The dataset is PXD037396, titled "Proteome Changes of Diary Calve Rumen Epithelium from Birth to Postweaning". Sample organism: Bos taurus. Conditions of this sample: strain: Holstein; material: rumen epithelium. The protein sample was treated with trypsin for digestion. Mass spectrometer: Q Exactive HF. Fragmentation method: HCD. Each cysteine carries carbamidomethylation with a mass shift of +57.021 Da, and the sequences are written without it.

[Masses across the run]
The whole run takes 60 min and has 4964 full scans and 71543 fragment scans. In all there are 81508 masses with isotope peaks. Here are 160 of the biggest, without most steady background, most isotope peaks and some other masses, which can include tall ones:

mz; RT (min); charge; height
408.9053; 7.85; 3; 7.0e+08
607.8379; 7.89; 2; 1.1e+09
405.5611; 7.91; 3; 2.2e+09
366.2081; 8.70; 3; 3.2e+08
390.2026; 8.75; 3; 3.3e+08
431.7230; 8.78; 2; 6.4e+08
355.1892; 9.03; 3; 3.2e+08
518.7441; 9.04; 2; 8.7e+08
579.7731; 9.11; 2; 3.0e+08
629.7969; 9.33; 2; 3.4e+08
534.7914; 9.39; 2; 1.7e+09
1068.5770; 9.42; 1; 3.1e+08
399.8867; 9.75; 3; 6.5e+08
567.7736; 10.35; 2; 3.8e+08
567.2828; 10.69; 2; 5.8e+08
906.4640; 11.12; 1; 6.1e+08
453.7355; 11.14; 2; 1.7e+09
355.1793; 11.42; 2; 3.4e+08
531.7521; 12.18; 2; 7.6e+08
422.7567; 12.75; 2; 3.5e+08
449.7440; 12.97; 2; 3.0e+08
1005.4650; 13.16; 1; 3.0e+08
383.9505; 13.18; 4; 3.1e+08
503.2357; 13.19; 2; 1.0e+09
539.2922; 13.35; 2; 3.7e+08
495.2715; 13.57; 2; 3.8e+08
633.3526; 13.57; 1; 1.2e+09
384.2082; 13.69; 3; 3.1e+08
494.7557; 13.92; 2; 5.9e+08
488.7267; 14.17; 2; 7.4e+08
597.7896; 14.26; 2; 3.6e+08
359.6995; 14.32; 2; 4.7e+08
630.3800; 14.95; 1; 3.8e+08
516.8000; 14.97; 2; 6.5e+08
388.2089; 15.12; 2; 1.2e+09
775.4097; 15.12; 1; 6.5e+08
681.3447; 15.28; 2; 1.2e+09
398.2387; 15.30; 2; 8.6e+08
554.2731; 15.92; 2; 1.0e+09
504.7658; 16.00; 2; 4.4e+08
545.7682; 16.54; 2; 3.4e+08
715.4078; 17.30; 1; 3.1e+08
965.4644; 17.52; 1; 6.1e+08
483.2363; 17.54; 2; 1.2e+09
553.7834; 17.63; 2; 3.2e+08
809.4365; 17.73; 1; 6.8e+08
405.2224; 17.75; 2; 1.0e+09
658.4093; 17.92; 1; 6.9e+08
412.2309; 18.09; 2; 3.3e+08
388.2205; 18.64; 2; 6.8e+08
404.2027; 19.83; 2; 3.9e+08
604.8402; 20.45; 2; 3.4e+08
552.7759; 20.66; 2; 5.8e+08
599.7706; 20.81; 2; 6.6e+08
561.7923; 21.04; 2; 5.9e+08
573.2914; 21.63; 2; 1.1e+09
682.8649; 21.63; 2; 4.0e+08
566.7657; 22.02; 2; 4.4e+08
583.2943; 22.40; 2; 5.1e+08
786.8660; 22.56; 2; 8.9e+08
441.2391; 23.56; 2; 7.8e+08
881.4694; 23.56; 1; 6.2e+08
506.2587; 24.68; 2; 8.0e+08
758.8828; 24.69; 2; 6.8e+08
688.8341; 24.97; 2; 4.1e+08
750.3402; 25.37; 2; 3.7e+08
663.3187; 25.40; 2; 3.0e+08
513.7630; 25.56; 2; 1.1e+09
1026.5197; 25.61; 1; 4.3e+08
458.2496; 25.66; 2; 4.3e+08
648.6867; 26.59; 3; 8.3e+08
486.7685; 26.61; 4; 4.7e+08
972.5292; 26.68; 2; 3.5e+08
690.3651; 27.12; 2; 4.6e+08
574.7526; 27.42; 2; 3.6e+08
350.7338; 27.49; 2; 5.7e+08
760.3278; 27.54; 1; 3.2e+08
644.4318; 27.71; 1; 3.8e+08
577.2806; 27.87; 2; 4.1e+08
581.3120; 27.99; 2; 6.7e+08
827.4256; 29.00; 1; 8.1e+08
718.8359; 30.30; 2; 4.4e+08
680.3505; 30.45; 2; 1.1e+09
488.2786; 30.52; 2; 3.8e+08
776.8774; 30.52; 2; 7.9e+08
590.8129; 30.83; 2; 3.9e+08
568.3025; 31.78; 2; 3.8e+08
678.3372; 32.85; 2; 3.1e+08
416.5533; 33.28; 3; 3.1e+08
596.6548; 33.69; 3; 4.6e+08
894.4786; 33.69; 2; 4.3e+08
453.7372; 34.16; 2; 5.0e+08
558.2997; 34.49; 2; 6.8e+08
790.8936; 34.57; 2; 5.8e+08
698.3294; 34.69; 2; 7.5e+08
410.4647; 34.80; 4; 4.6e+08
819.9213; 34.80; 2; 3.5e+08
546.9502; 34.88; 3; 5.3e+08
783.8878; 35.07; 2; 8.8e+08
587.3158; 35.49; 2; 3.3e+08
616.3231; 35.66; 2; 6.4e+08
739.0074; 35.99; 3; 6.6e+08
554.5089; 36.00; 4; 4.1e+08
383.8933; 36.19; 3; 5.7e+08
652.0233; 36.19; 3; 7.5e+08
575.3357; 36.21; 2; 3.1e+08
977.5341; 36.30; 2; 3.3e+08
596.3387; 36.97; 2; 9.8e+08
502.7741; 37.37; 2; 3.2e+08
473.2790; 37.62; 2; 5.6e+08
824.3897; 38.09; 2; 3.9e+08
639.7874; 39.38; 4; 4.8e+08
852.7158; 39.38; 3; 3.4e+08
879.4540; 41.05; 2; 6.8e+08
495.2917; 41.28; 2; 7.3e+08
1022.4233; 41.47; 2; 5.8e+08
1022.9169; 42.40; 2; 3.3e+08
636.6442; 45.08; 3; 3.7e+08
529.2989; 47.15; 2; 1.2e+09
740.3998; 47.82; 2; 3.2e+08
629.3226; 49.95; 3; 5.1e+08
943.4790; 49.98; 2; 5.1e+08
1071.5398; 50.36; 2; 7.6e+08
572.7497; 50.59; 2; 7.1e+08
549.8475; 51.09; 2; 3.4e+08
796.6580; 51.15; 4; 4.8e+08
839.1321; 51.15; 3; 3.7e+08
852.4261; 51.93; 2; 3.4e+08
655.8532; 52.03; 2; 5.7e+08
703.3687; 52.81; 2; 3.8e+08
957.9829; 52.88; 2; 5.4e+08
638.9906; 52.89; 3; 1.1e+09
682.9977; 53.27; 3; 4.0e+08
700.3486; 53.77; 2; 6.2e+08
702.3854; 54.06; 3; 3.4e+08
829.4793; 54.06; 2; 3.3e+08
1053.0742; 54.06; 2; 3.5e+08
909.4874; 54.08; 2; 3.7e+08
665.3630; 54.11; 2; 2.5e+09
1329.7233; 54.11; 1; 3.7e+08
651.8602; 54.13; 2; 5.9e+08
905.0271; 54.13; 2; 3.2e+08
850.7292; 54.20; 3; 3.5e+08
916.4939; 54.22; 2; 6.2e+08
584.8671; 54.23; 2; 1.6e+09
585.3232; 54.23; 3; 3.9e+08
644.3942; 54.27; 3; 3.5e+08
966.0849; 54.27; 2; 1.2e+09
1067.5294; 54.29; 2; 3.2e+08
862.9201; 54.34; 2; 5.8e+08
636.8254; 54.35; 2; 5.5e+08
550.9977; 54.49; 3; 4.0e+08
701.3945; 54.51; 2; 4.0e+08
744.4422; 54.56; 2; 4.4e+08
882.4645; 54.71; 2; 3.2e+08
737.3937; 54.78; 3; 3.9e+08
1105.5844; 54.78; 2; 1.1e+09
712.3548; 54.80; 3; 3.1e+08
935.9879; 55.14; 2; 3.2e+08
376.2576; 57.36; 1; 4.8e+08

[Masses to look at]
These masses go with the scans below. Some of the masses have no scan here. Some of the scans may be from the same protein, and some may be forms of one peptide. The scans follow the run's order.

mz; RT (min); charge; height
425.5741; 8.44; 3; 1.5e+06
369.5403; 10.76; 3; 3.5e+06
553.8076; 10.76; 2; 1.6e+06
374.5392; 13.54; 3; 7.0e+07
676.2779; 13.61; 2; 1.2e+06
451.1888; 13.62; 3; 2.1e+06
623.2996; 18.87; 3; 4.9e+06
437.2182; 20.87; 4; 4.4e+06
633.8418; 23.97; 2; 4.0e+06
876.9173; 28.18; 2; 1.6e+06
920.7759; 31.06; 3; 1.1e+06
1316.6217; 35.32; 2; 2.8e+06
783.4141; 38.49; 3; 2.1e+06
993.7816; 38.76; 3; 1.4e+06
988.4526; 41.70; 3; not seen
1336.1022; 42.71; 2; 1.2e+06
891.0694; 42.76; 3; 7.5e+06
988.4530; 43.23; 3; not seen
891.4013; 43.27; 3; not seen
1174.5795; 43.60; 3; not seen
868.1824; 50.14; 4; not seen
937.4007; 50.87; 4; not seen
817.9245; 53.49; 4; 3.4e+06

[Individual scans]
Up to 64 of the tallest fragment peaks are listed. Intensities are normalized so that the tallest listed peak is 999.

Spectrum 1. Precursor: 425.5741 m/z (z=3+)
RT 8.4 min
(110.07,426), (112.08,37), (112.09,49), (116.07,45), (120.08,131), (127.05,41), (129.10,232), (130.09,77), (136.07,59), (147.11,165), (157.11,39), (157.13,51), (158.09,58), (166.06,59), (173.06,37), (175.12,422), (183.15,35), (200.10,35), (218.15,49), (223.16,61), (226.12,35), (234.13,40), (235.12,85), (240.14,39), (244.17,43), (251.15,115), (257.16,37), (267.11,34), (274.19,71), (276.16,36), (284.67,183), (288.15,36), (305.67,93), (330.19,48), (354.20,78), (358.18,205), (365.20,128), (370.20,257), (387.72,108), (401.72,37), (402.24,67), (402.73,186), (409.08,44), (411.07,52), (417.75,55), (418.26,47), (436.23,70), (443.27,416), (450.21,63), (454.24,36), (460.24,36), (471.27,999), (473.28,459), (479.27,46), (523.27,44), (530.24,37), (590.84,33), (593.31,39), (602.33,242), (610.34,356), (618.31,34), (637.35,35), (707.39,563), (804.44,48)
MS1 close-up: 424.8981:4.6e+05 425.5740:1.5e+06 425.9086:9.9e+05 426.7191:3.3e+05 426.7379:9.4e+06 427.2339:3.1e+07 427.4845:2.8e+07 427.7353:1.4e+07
Annotation: 175.12 y1 | 274.19 y2 | 402.24 y3 | 473.28 y4 | 610.34 y5 | 305.67 y5(2+) | 707.39 y6 | 354.20 y6(2+) | 804.44 y7 | 402.73 y7(2+) | 358.18 b4 | 471.27 b5 | 284.67 b6(2+) | 401.72 b8(2+) | 157.11 y1-18 | 158.09 y1-17 | 593.31 y5-17 | 454.24 b5-17 | 330.19 a4 | 443.27 a5 | 200.10 internal AQ | 110.07 imm H | 112.09 imm R-17
Suggested sequence: RGGSLPPHAQVR [0.99]

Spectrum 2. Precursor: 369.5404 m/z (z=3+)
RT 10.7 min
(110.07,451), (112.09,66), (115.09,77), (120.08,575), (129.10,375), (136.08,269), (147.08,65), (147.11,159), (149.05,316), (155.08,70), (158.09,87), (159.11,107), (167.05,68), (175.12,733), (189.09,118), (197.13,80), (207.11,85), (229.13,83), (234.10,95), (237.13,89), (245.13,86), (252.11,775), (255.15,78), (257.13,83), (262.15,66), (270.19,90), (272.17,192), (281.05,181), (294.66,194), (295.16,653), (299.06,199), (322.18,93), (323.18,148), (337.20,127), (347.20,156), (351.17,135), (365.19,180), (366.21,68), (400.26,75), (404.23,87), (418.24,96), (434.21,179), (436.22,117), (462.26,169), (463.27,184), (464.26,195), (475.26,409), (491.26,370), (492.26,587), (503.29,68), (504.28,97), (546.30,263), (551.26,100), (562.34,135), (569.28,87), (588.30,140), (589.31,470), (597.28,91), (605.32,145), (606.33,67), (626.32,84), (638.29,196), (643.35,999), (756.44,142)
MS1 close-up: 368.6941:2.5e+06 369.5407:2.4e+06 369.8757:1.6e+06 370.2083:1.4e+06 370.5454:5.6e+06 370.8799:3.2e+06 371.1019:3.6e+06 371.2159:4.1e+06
Annotation: 175.12 y1 | 347.20 y3 | 418.24 y4 | 475.26 y5 | 546.30 y6 | 643.35 y7 | 322.18 y7(2+) | 756.44 y8 | 504.28 y11(2+) | 351.17 b4 | 464.26 b5 | 158.09 y1-17 | 229.13 y2-17 | 626.32 y7-17 | 129.10 a2 | 323.18 a4 | 252.11 internal GGH | 365.19 internal GGHL | 110.07 imm H | 112.09 imm R-17
Suggested sequence: VGGHLPAGATAR [0.99]

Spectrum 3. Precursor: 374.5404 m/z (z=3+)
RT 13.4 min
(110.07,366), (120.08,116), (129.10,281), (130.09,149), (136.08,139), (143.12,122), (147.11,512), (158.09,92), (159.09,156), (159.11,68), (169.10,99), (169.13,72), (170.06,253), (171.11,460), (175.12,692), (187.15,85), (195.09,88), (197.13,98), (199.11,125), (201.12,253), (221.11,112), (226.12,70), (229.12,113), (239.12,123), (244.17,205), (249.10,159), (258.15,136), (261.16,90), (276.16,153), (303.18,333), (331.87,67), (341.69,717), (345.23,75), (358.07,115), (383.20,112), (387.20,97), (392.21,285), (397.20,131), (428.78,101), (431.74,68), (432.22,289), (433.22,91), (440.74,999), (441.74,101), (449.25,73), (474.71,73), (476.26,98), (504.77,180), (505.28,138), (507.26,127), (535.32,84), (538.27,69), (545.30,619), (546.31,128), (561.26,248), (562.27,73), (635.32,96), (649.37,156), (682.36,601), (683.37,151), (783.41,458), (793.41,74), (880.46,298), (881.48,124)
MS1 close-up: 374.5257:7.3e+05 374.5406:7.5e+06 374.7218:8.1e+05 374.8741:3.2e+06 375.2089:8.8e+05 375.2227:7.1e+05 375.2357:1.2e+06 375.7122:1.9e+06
Annotation: 175.12 y1 | 303.18 y2 | 432.22 y3 | 545.30 y4 | 682.36 y5 | 341.69 y5(2+) | 783.41 y6 | 392.21 y6(2+) | 880.46 y7 | 440.74 y7(2+) | 476.26 y8(2+) | 504.77 y9(2+) | 171.11 b2 | 158.09 y1-17 | 383.20 y6-18(2+) | 431.74 y7-18(2+) | 143.12 a2 | 169.10 internal AP | 449.25 internal PTHL | 110.07 imm H
Suggested sequence: IGAPTHLEQR [0.99]

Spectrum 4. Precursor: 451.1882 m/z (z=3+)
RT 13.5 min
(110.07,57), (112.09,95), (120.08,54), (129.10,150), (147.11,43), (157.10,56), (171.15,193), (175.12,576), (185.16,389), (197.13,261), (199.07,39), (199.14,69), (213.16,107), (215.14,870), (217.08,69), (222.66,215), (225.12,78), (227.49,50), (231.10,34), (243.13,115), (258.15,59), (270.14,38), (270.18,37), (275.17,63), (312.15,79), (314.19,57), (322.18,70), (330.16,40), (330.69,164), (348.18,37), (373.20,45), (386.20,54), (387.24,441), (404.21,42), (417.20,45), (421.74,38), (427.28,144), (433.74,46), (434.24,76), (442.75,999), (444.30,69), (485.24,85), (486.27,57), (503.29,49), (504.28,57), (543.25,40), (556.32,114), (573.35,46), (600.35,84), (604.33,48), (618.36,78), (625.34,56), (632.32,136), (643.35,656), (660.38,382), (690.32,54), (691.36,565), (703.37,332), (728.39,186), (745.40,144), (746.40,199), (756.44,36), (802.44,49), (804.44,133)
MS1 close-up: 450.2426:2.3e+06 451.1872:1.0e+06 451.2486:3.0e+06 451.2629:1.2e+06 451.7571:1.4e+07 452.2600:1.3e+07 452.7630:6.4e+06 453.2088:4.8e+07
Annotation: 175.12 y1 | 543.25 y4 | 690.32 y5 | 110.07 imm H | 112.09 imm R-17 | 120.08 imm F
Suggested sequence: ACTEAEFACHR [0.90]
Probably co-isolated: GVLFHSGGK [z=2] - 147.11 y1 | 157.10 b2 | 270.18 b3 | 485.24 y5 | 632.32 y6 | 745.40 y7

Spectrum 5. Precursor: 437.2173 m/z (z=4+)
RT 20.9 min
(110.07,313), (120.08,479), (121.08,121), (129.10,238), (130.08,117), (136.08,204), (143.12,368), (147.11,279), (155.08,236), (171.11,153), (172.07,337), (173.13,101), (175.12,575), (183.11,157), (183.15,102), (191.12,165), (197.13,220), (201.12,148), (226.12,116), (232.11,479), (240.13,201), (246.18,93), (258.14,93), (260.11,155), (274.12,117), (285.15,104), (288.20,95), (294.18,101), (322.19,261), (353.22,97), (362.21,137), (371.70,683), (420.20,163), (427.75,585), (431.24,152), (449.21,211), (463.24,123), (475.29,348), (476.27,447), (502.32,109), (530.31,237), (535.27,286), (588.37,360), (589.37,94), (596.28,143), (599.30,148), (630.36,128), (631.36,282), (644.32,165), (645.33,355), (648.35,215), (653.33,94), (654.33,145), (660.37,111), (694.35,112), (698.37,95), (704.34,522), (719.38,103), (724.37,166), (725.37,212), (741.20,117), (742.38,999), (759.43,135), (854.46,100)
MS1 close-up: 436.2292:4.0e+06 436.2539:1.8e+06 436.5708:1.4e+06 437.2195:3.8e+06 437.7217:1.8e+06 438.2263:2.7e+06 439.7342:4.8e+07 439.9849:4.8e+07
Annotation: 175.12 y1 | 599.30 y4 | 698.37 y5 | 694.35 y12(2+) | 463.24 y12(3+) | 260.11 b2 | 232.11 a2 | 110.07 imm H
Suggested sequence: CVVPGQAHAQVTWHR [0.90]

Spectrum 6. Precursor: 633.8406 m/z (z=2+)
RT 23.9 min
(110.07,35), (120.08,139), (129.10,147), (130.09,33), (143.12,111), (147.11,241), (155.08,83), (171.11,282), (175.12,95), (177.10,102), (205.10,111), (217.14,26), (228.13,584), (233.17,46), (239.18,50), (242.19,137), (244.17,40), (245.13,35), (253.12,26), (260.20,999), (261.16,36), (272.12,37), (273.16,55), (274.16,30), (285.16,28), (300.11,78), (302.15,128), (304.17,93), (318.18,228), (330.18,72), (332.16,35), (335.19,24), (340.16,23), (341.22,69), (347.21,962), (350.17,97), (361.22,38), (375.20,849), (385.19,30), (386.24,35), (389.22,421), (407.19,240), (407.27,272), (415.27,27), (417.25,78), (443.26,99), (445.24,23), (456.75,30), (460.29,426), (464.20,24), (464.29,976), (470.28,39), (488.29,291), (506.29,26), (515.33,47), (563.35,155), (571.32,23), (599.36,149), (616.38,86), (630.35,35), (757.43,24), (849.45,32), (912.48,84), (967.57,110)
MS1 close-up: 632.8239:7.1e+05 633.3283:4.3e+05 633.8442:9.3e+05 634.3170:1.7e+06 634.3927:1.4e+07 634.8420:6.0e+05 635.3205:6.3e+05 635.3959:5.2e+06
Annotation: no assignments
Suggested sequence: no confident match

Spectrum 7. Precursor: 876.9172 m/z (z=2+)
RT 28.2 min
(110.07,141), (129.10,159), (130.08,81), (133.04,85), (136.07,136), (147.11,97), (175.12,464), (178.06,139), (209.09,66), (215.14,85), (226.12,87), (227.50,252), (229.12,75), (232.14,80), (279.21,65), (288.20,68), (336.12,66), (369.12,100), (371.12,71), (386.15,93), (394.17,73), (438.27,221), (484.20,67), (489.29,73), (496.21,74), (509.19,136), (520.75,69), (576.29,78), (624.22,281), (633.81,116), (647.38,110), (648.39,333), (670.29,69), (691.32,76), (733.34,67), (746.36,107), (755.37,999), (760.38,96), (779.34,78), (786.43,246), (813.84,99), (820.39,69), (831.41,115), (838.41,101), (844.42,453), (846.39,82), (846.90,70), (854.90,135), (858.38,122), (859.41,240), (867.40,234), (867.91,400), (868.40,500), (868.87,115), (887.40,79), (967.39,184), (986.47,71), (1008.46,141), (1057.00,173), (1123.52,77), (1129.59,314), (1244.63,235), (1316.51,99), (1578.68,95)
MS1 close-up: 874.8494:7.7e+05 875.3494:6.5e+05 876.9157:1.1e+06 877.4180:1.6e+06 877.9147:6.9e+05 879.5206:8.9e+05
Annotation: 175.12 y1 | 288.20 y2 | 786.43 y7 | 1129.59 y10 | 1244.63 y11 | 394.17 b4 | 509.19 b5 | 624.22 b6 | 967.39 b9 | 484.20 b9(2+) | 867.91 p-18(2+) | 868.40 p-17(2+) | 133.04 imm C(cam)
Suggested sequence: AGDKDDITEPAVCALR with a sodium ion in place of a proton (+21.982 Da); the site is not settled [0.40]; another sequence or form [0.60]

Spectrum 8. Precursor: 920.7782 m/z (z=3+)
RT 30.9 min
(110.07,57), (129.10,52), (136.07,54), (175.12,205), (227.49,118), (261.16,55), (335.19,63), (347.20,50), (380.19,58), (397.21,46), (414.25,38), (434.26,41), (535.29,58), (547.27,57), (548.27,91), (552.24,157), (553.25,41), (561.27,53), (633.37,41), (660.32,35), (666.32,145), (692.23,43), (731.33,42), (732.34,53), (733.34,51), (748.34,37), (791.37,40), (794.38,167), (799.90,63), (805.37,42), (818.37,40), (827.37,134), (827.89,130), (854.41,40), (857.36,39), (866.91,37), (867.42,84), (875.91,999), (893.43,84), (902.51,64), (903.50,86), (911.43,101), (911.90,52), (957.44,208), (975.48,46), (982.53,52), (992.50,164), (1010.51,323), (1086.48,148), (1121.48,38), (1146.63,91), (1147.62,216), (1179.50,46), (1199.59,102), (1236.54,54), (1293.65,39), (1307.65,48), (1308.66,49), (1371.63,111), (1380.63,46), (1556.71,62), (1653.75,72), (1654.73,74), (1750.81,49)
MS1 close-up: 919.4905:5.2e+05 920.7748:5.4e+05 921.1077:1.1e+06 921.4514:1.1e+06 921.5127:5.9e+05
Annotation: 175.12 y1 | 347.20 y3 | 535.29 y5 | 666.32 y6 | 794.38 y7 | 957.44 y8 | 1086.48 y9 | 1199.59 y10 | 1371.63 y12 | 1556.71 y14 | 1653.75 y15 | 827.37 y15(2+) | 1750.81 y16 | 875.91 y16(2+) | 911.43 b8 | 1010.51 b9 | 818.37 y15-18(2+) | 866.91 y16-18(2+) | 893.43 b8-18 | 992.50 b9-18 | 975.48 b18-17(2+) | 380.19 internal PPGQ | 136.07 imm Y
Suggested sequence: KTTTYTQSVPPGQGDLEYQMSTTAR [0.99]

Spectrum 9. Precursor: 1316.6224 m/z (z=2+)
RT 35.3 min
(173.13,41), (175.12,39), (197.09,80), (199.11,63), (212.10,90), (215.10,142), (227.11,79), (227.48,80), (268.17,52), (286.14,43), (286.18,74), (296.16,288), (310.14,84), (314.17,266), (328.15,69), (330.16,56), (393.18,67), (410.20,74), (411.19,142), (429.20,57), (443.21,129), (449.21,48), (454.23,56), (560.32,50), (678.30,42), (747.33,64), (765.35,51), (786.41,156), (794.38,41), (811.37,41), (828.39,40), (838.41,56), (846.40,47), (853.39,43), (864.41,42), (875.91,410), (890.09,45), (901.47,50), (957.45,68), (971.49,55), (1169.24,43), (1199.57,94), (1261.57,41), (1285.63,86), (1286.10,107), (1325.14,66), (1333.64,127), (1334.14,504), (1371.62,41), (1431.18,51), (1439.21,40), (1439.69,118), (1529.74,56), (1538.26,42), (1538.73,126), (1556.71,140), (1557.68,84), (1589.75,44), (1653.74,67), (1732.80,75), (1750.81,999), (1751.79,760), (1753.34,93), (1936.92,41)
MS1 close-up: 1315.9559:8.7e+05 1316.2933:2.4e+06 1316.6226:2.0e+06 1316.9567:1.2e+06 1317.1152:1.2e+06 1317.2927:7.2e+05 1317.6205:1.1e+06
Compared with scan 8, the neutral mass is about 128.08 Da lighter. The peaks in common include that scan's y7, y8, y10, y12, y14, y15, y16 and y16(2+).
Annotation: 175.12 y1 | 794.38 y7 | 957.45 y8 | 1199.57 y10 | 1371.62 y12 | 1556.71 y14 | 1653.74 y15 | 1750.81 y16 | 875.91 y16(2+) | 1936.92 y18 | 1732.80 y16-18 | 286.14 b3-18 | 449.21 b4-18 | 678.30 b6-18 | 765.35 b7-18 | 864.41 b8-18 | 393.18 internal YTQ
Suggested sequence: TTTYTQSVPPGQGDLEYQMSTTAR [0.90]

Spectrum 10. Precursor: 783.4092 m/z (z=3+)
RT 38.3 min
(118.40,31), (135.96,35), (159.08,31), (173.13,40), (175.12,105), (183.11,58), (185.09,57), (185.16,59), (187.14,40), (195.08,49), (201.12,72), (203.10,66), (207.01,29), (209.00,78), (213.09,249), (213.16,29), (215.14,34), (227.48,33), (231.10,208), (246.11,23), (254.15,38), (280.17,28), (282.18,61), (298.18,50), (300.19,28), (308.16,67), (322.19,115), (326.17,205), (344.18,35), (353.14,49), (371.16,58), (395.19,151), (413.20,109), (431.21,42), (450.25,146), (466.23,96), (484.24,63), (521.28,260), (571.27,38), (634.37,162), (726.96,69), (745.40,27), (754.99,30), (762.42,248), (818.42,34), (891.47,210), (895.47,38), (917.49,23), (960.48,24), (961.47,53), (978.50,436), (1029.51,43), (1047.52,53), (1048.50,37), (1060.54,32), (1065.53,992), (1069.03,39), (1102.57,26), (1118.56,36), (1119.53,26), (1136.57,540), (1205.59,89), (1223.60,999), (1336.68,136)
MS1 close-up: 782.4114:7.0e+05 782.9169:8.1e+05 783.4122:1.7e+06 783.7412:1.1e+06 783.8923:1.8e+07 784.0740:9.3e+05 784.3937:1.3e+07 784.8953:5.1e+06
Annotation: no assignments
Suggested sequence: unknown

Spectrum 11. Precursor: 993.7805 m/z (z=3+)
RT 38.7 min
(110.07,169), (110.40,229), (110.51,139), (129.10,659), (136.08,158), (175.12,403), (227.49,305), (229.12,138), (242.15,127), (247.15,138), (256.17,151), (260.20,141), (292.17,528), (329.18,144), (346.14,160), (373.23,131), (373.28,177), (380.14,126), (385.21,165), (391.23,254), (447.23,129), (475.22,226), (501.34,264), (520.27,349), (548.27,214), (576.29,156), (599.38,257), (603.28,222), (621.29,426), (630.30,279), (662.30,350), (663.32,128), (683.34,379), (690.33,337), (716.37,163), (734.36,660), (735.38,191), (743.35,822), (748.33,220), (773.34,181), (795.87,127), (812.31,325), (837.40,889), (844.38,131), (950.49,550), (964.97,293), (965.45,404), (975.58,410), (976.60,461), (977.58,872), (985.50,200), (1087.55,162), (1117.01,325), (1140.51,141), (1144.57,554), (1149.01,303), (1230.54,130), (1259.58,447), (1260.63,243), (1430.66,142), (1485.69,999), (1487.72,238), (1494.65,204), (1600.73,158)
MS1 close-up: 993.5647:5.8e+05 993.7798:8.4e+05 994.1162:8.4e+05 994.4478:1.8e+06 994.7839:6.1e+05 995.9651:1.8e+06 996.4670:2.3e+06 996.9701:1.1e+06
Annotation: 175.12 y1 | 576.29 y4 | 690.33 y5 | 837.40 y6 | 950.49 y7 | 1087.55 y8 | 1144.57 y9 | 1259.58 y10 | 630.30 y10(2+) | 1485.69 y12 | 743.35 y12(2+) | 1600.73 y13 | 1149.01 y19(2+) | 1230.54 y20(2+) | 292.17 b2 | 391.23 b3 | 520.27 b4 | 683.34 b5 | 1494.65 b12 | 1117.01 y19-64(2+) | 1140.51 y19-17(2+) | 373.23 b3-18 | 229.12 internal VE | 242.15 internal IQ | 346.14 internal PTM[Oxidation] | 110.07 imm H | 136.08 imm Y
Suggested sequence: YKVEYPTM[Oxidation]YSTDPEN[Deamidated]GHIFNCIQR [0.75]; YKVEYP[Oxidation]TMYSTDPEN[Deamidated]GHIFNCIQR [0.20]
The site of the modification is ambiguous.

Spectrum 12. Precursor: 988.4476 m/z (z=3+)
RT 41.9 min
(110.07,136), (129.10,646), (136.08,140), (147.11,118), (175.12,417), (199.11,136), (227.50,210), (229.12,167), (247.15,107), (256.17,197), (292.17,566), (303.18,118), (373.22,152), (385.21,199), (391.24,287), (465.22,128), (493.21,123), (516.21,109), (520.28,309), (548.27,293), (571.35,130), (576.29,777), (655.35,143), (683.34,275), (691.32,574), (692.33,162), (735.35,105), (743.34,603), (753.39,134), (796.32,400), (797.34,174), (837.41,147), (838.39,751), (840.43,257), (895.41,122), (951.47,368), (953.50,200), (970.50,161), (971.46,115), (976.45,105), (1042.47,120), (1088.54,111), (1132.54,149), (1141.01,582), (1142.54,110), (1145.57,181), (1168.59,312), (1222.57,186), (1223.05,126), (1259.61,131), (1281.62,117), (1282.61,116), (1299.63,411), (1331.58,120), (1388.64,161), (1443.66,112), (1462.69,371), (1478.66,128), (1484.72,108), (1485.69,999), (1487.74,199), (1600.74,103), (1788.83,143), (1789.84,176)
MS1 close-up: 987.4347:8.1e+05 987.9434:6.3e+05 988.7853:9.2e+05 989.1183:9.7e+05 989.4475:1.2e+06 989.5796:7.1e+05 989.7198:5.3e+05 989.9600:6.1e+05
Annotation: 175.12 y1 | 303.18 y2 | 576.29 y4 | 691.32 y5 | 838.39 y6 | 951.47 y7 | 1088.54 y8 | 1145.57 y9 | 1259.61 y10 | 1388.64 y11 | 1485.69 y12 | 743.34 y12(2+) | 1600.74 y13 | 1788.83 y15 | 976.45 y16(2+) | 1141.01 y19(2+) | 292.17 b2 | 391.24 b3 | 520.28 b4 | 683.34 b5 | 1478.66 b12 | 373.22 b3-18 | 655.35 a5 | 199.11 internal PT | 493.21 internal YPTM | 110.07 imm H | 136.08 imm Y | 1789.84 y15 M+1
Suggested sequence: YKVEYPTMYSTDPENGHIFN[Deamidated]CIQR [0.99]

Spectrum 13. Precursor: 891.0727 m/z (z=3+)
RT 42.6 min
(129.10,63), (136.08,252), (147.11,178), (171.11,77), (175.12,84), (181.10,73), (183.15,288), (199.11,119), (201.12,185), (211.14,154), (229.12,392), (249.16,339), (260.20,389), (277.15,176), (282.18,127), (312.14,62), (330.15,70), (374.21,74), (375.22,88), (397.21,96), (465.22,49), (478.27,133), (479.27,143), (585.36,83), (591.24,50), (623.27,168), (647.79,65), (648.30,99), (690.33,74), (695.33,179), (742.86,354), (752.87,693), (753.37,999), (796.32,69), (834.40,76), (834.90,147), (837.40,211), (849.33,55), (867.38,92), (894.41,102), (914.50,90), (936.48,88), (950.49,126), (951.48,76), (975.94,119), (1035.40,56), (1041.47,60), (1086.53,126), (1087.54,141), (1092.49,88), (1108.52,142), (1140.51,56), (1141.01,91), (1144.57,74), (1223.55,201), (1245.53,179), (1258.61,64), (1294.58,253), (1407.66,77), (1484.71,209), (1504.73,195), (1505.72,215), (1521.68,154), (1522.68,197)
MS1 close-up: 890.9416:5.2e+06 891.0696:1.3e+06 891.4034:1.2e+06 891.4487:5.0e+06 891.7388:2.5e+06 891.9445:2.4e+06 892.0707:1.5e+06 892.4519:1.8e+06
Annotation: 175.12 y1 | 690.33 y5 | 837.40 y6 | 950.49 y7 | 1087.54 y8 | 1144.57 y9 | 1258.61 y10 | 1484.71 y12 | 742.86 y12(2+) | 894.41 y15(2+) | 975.94 y16(2+) | 1041.47 y17(2+) | 1140.51 y19(2+) | 229.12 b2 | 201.12 a2 | 312.14 internal PTM-18 | 330.15 internal PTM | 136.08 imm Y | 1141.01 y19(2+) M+1
Suggested sequence: VEYPTMYSTDPENGHIFNCIQR [0.99]

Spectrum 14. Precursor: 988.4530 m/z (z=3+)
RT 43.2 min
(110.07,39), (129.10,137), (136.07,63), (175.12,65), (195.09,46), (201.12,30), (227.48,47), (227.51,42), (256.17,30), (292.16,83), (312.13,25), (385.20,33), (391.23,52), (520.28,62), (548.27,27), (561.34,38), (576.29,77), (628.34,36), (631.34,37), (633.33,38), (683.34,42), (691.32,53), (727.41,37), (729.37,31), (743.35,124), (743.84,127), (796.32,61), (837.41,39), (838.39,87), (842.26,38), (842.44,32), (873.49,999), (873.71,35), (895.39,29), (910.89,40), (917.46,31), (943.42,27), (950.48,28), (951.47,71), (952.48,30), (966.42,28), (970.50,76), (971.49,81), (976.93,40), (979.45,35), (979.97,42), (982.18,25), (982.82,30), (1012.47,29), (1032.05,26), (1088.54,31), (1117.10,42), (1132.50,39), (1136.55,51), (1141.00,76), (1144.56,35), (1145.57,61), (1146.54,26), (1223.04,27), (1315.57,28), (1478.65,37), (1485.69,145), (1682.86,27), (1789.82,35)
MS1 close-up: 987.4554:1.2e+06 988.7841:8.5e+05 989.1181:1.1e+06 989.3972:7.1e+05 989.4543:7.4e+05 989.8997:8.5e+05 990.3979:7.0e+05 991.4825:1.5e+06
Same precursor as scan 12. The peaks in common include scan 12's y4, y5, y6, y7, y8, y12, y12(2+) and y19(2+).
Annotation: 175.12 y1 | 576.29 y4 | 691.32 y5 | 838.39 y6 | 951.47 y7 | 1088.54 y8 | 1485.69 y12 | 743.35 y12(2+) | 1141.00 y19(2+) | 292.16 b2 | 391.23 b3 | 520.28 b4 | 683.34 b5 | 1012.47 b8 | 1478.65 b12 | 1132.50 y19-17(2+) | 110.07 imm H | 136.07 imm Y
Suggested sequence: YKVEYPTMYSTDPENGHIFN[Deamidated]CIQR [0.95]

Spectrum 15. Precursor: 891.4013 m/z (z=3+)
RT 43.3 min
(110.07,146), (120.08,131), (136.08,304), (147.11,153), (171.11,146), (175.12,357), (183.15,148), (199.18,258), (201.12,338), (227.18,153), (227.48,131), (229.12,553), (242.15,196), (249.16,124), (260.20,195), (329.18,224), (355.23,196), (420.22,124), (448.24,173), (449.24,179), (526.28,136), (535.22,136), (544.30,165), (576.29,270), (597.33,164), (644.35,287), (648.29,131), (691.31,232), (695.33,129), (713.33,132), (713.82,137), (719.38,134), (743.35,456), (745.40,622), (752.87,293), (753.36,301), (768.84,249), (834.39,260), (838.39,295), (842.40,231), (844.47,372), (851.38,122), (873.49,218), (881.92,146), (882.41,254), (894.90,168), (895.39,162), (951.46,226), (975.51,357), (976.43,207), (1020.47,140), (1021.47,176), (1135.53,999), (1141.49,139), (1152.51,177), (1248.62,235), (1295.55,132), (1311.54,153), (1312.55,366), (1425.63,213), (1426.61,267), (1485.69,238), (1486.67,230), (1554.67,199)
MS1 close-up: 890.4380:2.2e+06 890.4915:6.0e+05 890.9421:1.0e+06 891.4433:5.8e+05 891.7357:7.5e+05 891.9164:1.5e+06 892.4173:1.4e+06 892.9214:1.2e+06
Against scan 13, this peptide measures about 0.99 Da heavier. The peaks in common include that scan's b2 and y1. Moved by the same mass, divided by the ion's charge: scan 13's y5 to 691.31, y6 to 838.39, y7 to 951.46, y12 to 1485.69, y12(2+) to 743.35.
Annotation: 175.12 y1 | 576.29 y4 | 691.31 y5 | 838.39 y6 | 951.46 y7 | 1485.69 y12 | 743.35 y12(2+) | 851.38 y14(2+) | 894.90 y15(2+) | 976.43 y16(2+) | 229.12 b2 | 201.12 a2 | 110.07 imm H | 120.08 imm F | 136.08 imm Y
Suggested sequence: VEYPTMYSTDPENGHIFN[Deamidated]CIQR [0.90]

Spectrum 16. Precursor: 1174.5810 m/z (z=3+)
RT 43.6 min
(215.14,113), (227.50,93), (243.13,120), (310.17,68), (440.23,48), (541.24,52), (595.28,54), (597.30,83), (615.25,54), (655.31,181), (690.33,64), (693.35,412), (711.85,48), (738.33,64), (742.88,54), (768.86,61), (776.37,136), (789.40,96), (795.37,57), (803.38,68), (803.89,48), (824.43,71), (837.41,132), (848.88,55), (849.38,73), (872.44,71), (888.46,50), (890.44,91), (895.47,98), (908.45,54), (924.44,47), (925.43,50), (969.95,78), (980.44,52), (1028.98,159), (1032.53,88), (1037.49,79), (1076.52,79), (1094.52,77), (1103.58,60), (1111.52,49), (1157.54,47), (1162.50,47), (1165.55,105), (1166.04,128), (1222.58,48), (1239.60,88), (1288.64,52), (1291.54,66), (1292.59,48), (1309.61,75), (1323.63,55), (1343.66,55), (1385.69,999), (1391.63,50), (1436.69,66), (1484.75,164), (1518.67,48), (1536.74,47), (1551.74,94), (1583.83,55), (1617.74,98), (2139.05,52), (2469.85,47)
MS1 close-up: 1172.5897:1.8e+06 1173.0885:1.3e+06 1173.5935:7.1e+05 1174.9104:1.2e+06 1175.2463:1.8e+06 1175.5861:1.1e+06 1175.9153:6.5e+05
Annotation: 310.17 y2 | 597.30 y4 | 824.43 y6 | 895.47 y7 | 1032.53 y8 | 1103.58 y9 | 1288.64 y11 | 1385.69 y12 | 693.35 y12(2+) | 1484.75 y13 | 742.88 y13(2+) | 1583.83 y14 | 872.44 y15(2+) | 243.13 b2 | 738.33 b7 | 837.41 b8 | 908.45 b9 | 1037.49 b10 | 1094.52 b11 | 1222.58 b12 | 1323.63 b13 | 1436.69 b14 | 1551.74 b15 | 776.37 b15(2+) | 969.95 b18(2+) | 890.44 b9-18 | 215.14 a2 | 595.28 internal PSSSHV
Suggested sequence: IEPSSSHVAEGQTLDLNCVVPGQAHAQVTWYK [0.99]

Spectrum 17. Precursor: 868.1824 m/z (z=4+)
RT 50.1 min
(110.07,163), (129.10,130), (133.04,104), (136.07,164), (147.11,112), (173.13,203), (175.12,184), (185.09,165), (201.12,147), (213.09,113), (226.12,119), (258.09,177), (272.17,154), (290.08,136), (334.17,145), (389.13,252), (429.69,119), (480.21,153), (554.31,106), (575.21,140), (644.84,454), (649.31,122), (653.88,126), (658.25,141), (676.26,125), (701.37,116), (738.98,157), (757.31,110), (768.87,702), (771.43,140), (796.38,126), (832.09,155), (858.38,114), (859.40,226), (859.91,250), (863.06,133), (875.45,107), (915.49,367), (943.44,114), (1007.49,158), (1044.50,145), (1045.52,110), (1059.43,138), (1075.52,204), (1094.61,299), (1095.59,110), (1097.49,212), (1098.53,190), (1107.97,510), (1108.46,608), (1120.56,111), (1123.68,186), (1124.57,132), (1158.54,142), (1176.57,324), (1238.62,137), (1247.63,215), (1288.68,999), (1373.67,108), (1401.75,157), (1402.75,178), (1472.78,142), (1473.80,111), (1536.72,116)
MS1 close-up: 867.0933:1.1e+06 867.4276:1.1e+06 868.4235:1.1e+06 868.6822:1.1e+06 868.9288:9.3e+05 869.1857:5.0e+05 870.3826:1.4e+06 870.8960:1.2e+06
Annotation: 175.12 y1 | 554.31 y4 | 1007.49 y8 | 1120.56 y9 | 1288.68 y11 | 644.84 y11(2+) | 1401.75 y12 | 701.37 y12(2+) | 1472.78 y13 | 1098.53 y20(2+) | 290.08 b2 | 575.21 b5 | 676.26 b6 | 1238.62 y23-17(2+) | 658.25 b6-18 | 757.31 b7-18 | 133.04 a1 | 110.07 imm H | 136.07 imm Y | 1402.75 y12 M+1
Suggested sequence: CEEGVTVTTPSLSGTDSYLALPALTNTHHELR [0.90]

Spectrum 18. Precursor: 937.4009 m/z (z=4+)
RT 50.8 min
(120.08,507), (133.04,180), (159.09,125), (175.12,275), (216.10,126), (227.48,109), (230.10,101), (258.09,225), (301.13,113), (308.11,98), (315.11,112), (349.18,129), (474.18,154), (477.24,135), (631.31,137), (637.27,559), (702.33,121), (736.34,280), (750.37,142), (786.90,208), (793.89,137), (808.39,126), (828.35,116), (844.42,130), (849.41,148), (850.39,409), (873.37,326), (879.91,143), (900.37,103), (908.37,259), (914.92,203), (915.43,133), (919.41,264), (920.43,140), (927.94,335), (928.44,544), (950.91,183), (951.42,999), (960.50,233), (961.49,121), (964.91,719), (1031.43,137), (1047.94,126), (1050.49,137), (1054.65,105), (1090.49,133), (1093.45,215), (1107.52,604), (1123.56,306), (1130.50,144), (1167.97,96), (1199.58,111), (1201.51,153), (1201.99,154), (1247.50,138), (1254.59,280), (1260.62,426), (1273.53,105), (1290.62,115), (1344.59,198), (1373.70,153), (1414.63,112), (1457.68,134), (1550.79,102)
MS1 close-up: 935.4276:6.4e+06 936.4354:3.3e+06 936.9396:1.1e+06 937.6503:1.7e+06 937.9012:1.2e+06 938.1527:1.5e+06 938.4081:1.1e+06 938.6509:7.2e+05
Annotation: 175.12 y1 | 349.18 y3 | 477.24 y4 | 637.27 y5 | 736.34 y6 | 850.39 y7 | 951.42 y8 | 1050.49 y9 | 1107.52 y10 | 1254.59 y11 | 1414.63 y12 | 315.11 b3 | 1273.53 b11 | 828.35 b15(2+) | 908.37 b16(2+) | 964.91 b17(2+) | 1093.45 b19(2+) | 1090.49 y10-17 | 230.10 internal PC-28 | 258.09 internal PC | 308.11 internal CF | 120.08 imm F | 133.04 imm C(cam)
Suggested sequence: GPCPDGHFYLEHSASCLPCFCFGVTNVCQSSR [0.99]
Probably co-isolated: ASGAMLDVVDSCSMLYR [z=2] - 216.10 b3 | 844.42 b9 | 1031.43 y8 | 1130.50 y9 | 1344.59 y11 | 1457.68 y12

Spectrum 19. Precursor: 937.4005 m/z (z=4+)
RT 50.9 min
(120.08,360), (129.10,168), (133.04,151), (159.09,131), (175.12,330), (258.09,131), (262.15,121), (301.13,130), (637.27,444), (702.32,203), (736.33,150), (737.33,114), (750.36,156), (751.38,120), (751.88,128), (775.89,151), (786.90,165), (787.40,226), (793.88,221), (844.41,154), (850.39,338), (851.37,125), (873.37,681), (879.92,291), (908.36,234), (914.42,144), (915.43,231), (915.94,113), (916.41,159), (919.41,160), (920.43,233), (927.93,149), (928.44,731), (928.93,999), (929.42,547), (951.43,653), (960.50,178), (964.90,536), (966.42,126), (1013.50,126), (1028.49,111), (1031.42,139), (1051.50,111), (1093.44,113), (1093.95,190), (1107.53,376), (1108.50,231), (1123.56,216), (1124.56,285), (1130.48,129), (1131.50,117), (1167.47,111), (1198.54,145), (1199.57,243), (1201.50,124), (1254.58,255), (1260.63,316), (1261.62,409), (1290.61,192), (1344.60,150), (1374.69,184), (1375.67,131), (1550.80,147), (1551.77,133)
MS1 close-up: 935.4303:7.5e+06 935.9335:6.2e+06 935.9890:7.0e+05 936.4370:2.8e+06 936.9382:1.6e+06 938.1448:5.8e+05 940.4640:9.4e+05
Same precursor as scan 18 and at about the same time. The peaks in common include scan 18's b19(2+), y1, y5, y6, y7, y8, y10 and y11.
Annotation: 175.12 y1 | 262.15 y2 | 637.27 y5 | 736.33 y6 | 850.39 y7 | 951.43 y8 | 1107.53 y10 | 1254.58 y11 | 966.42 y16(2+) | 1031.42 b9 | 908.36 b16(2+) | 964.90 b17(2+) | 1093.44 b19(2+) | 120.08 imm F | 133.04 imm C(cam) | 1093.95 b19(2+) M+1
Suggested sequence: GPCPDGHFYLEHSASCLPCFCFGVTNVCQSSR [0.90]

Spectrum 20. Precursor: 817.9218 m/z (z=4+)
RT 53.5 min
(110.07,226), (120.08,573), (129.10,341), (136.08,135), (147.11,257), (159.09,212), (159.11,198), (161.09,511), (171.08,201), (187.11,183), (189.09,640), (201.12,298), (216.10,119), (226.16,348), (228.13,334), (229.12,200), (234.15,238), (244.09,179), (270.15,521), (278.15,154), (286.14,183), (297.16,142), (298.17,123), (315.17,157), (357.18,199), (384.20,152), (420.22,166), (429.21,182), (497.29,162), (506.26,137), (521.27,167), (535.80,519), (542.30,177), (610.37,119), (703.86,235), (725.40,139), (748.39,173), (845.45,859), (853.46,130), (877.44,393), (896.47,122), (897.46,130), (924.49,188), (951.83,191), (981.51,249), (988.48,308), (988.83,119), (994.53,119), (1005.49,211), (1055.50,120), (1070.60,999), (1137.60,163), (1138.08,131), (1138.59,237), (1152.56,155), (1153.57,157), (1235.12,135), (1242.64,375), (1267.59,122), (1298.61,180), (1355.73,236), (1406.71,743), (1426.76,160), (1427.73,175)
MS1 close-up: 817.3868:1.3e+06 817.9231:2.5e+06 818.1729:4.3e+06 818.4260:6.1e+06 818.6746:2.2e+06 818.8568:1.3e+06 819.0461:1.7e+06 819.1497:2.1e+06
Annotation: 147.11 y1 | 234.15 y2 | 420.22 y3 | 521.27 y4 | 748.39 y6 | 845.45 y7 | 1070.60 y9 | 535.80 y9(2+) | 1242.64 y11 | 1355.73 y12 | 1426.76 y13 | 1138.08 y20(2+) | 1235.12 y22(2+) | 951.83 y26(3+) | 189.09 b2 | 994.53 b10 | 129.10 y1-18 | 171.08 b2-18 | 270.15 b3-18 | 1005.49 b19-17(2+) | 161.09 a2 | 159.11 internal SV-28 | 187.11 internal SV | 201.12 internal VT | 216.10 internal QS | 226.16 internal PK | 228.13 internal VQ | 229.12 internal VE | 286.14 internal LGD | 297.16 internal SVQ-18 | 315.17 internal SVQ | 357.18 internal ALGD | 110.07 imm H | 120.08 imm F | 159.09 imm W | 1138.59 y20(2+) M+1
Suggested sequence: TSVQSVVVGHAVEFECLALGDPKPQVTWSK [0.99]
Probably co-isolated: FVHLLDQSDQDFQEELDLMK [z=3] - 278.15 y2 | 384.20 b3 | 497.29 b4 | 506.26 y4 | 610.37 b5 | 725.40 b6 | 853.46 b7 | 877.44 y7 | 1152.56 y9 | 1267.59 y10 | 1298.61 b11

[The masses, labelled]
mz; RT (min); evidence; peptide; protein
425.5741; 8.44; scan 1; RGGSLPPHAQVR; HSPG2
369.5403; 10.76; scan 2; VGGHLPAGATAR; HSPG2
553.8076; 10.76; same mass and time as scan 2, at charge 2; VGGHLPAGATAR; HSPG2
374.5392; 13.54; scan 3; IGAPTHLEQR; HSPG2
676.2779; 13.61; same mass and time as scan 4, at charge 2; ACTEAEFACHR; HSPG2
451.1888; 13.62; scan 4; ACTEAEFACHR; HSPG2
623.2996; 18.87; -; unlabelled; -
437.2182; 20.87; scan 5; CVVPGQAHAQVTWHR; HSPG2
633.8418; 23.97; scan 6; unlabelled; -
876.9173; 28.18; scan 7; AGDKDDITEPAVCALR + a sodium ion in place of a proton (+21.982 Da) (site open) (only a guess); JUP, if the peptide is right
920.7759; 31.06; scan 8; KTTTYTQSVPPGQGDLEYQMSTTAR; JUP
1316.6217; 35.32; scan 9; TTTYTQSVPPGQGDLEYQMSTTAR; JUP
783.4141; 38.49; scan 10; unlabelled; -
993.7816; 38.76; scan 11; YKVEYPTM[Oxidation]YSTDPEN[Deamidated]GHIFNCIQR (site uncertain); MGST3
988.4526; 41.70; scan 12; YKVEYPTMYSTDPENGHIFN[Deamidated]CIQR; MGST3
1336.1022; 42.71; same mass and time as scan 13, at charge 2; VEYPTMYSTDPENGHIFNCIQR; MGST3
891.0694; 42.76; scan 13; VEYPTMYSTDPENGHIFNCIQR; MGST3
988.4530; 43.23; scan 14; YKVEYPTMYSTDPENGHIFN[Deamidated]CIQR; MGST3
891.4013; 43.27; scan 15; VEYPTMYSTDPENGHIFN[Deamidated]CIQR; MGST3
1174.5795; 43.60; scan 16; IEPSSSHVAEGQTLDLNCVVPGQAHAQVTWYK; HSPG2
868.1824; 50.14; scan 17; CEEGVTVTTPSLSGTDSYLALPALTNTHHELR; HSPG2
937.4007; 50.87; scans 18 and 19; GPCPDGHFYLEHSASCLPCFCFGVTNVCQSSR; HSPG2
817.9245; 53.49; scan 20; TSVQSVVVGHAVEFECLALGDPKPQVTWSK; HSPG2

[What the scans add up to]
- Scans 1, 2, 3, 4, 5, 16, 17, 18, 19 and 20: 9 peptides of Basement membrane-specific heparan sulfate proteoglycan core protein (HSPG2, A0AAA9TDR0). These scans cover residues 199-209, 504-535, 2087-2098, 2162-2193, 2759-2773, 3160-3169, 3345-3356, 3505-3534 and 3931-3962 of its 4401 residues.
- Scans 8 and 9: 2 peptides of Junction plakoglobin (JUP, Q8SPJ1). These scans cover residues 57-81 of its 745 residues. Scan 7 may belong here too.
- Scans 11, 12, 13, 14 and 15: 2 peptides of Glutathione S-transferase 3, mitochondrial (MGST3, Q3T100). These scans cover residues 36-59 of its 152 residues.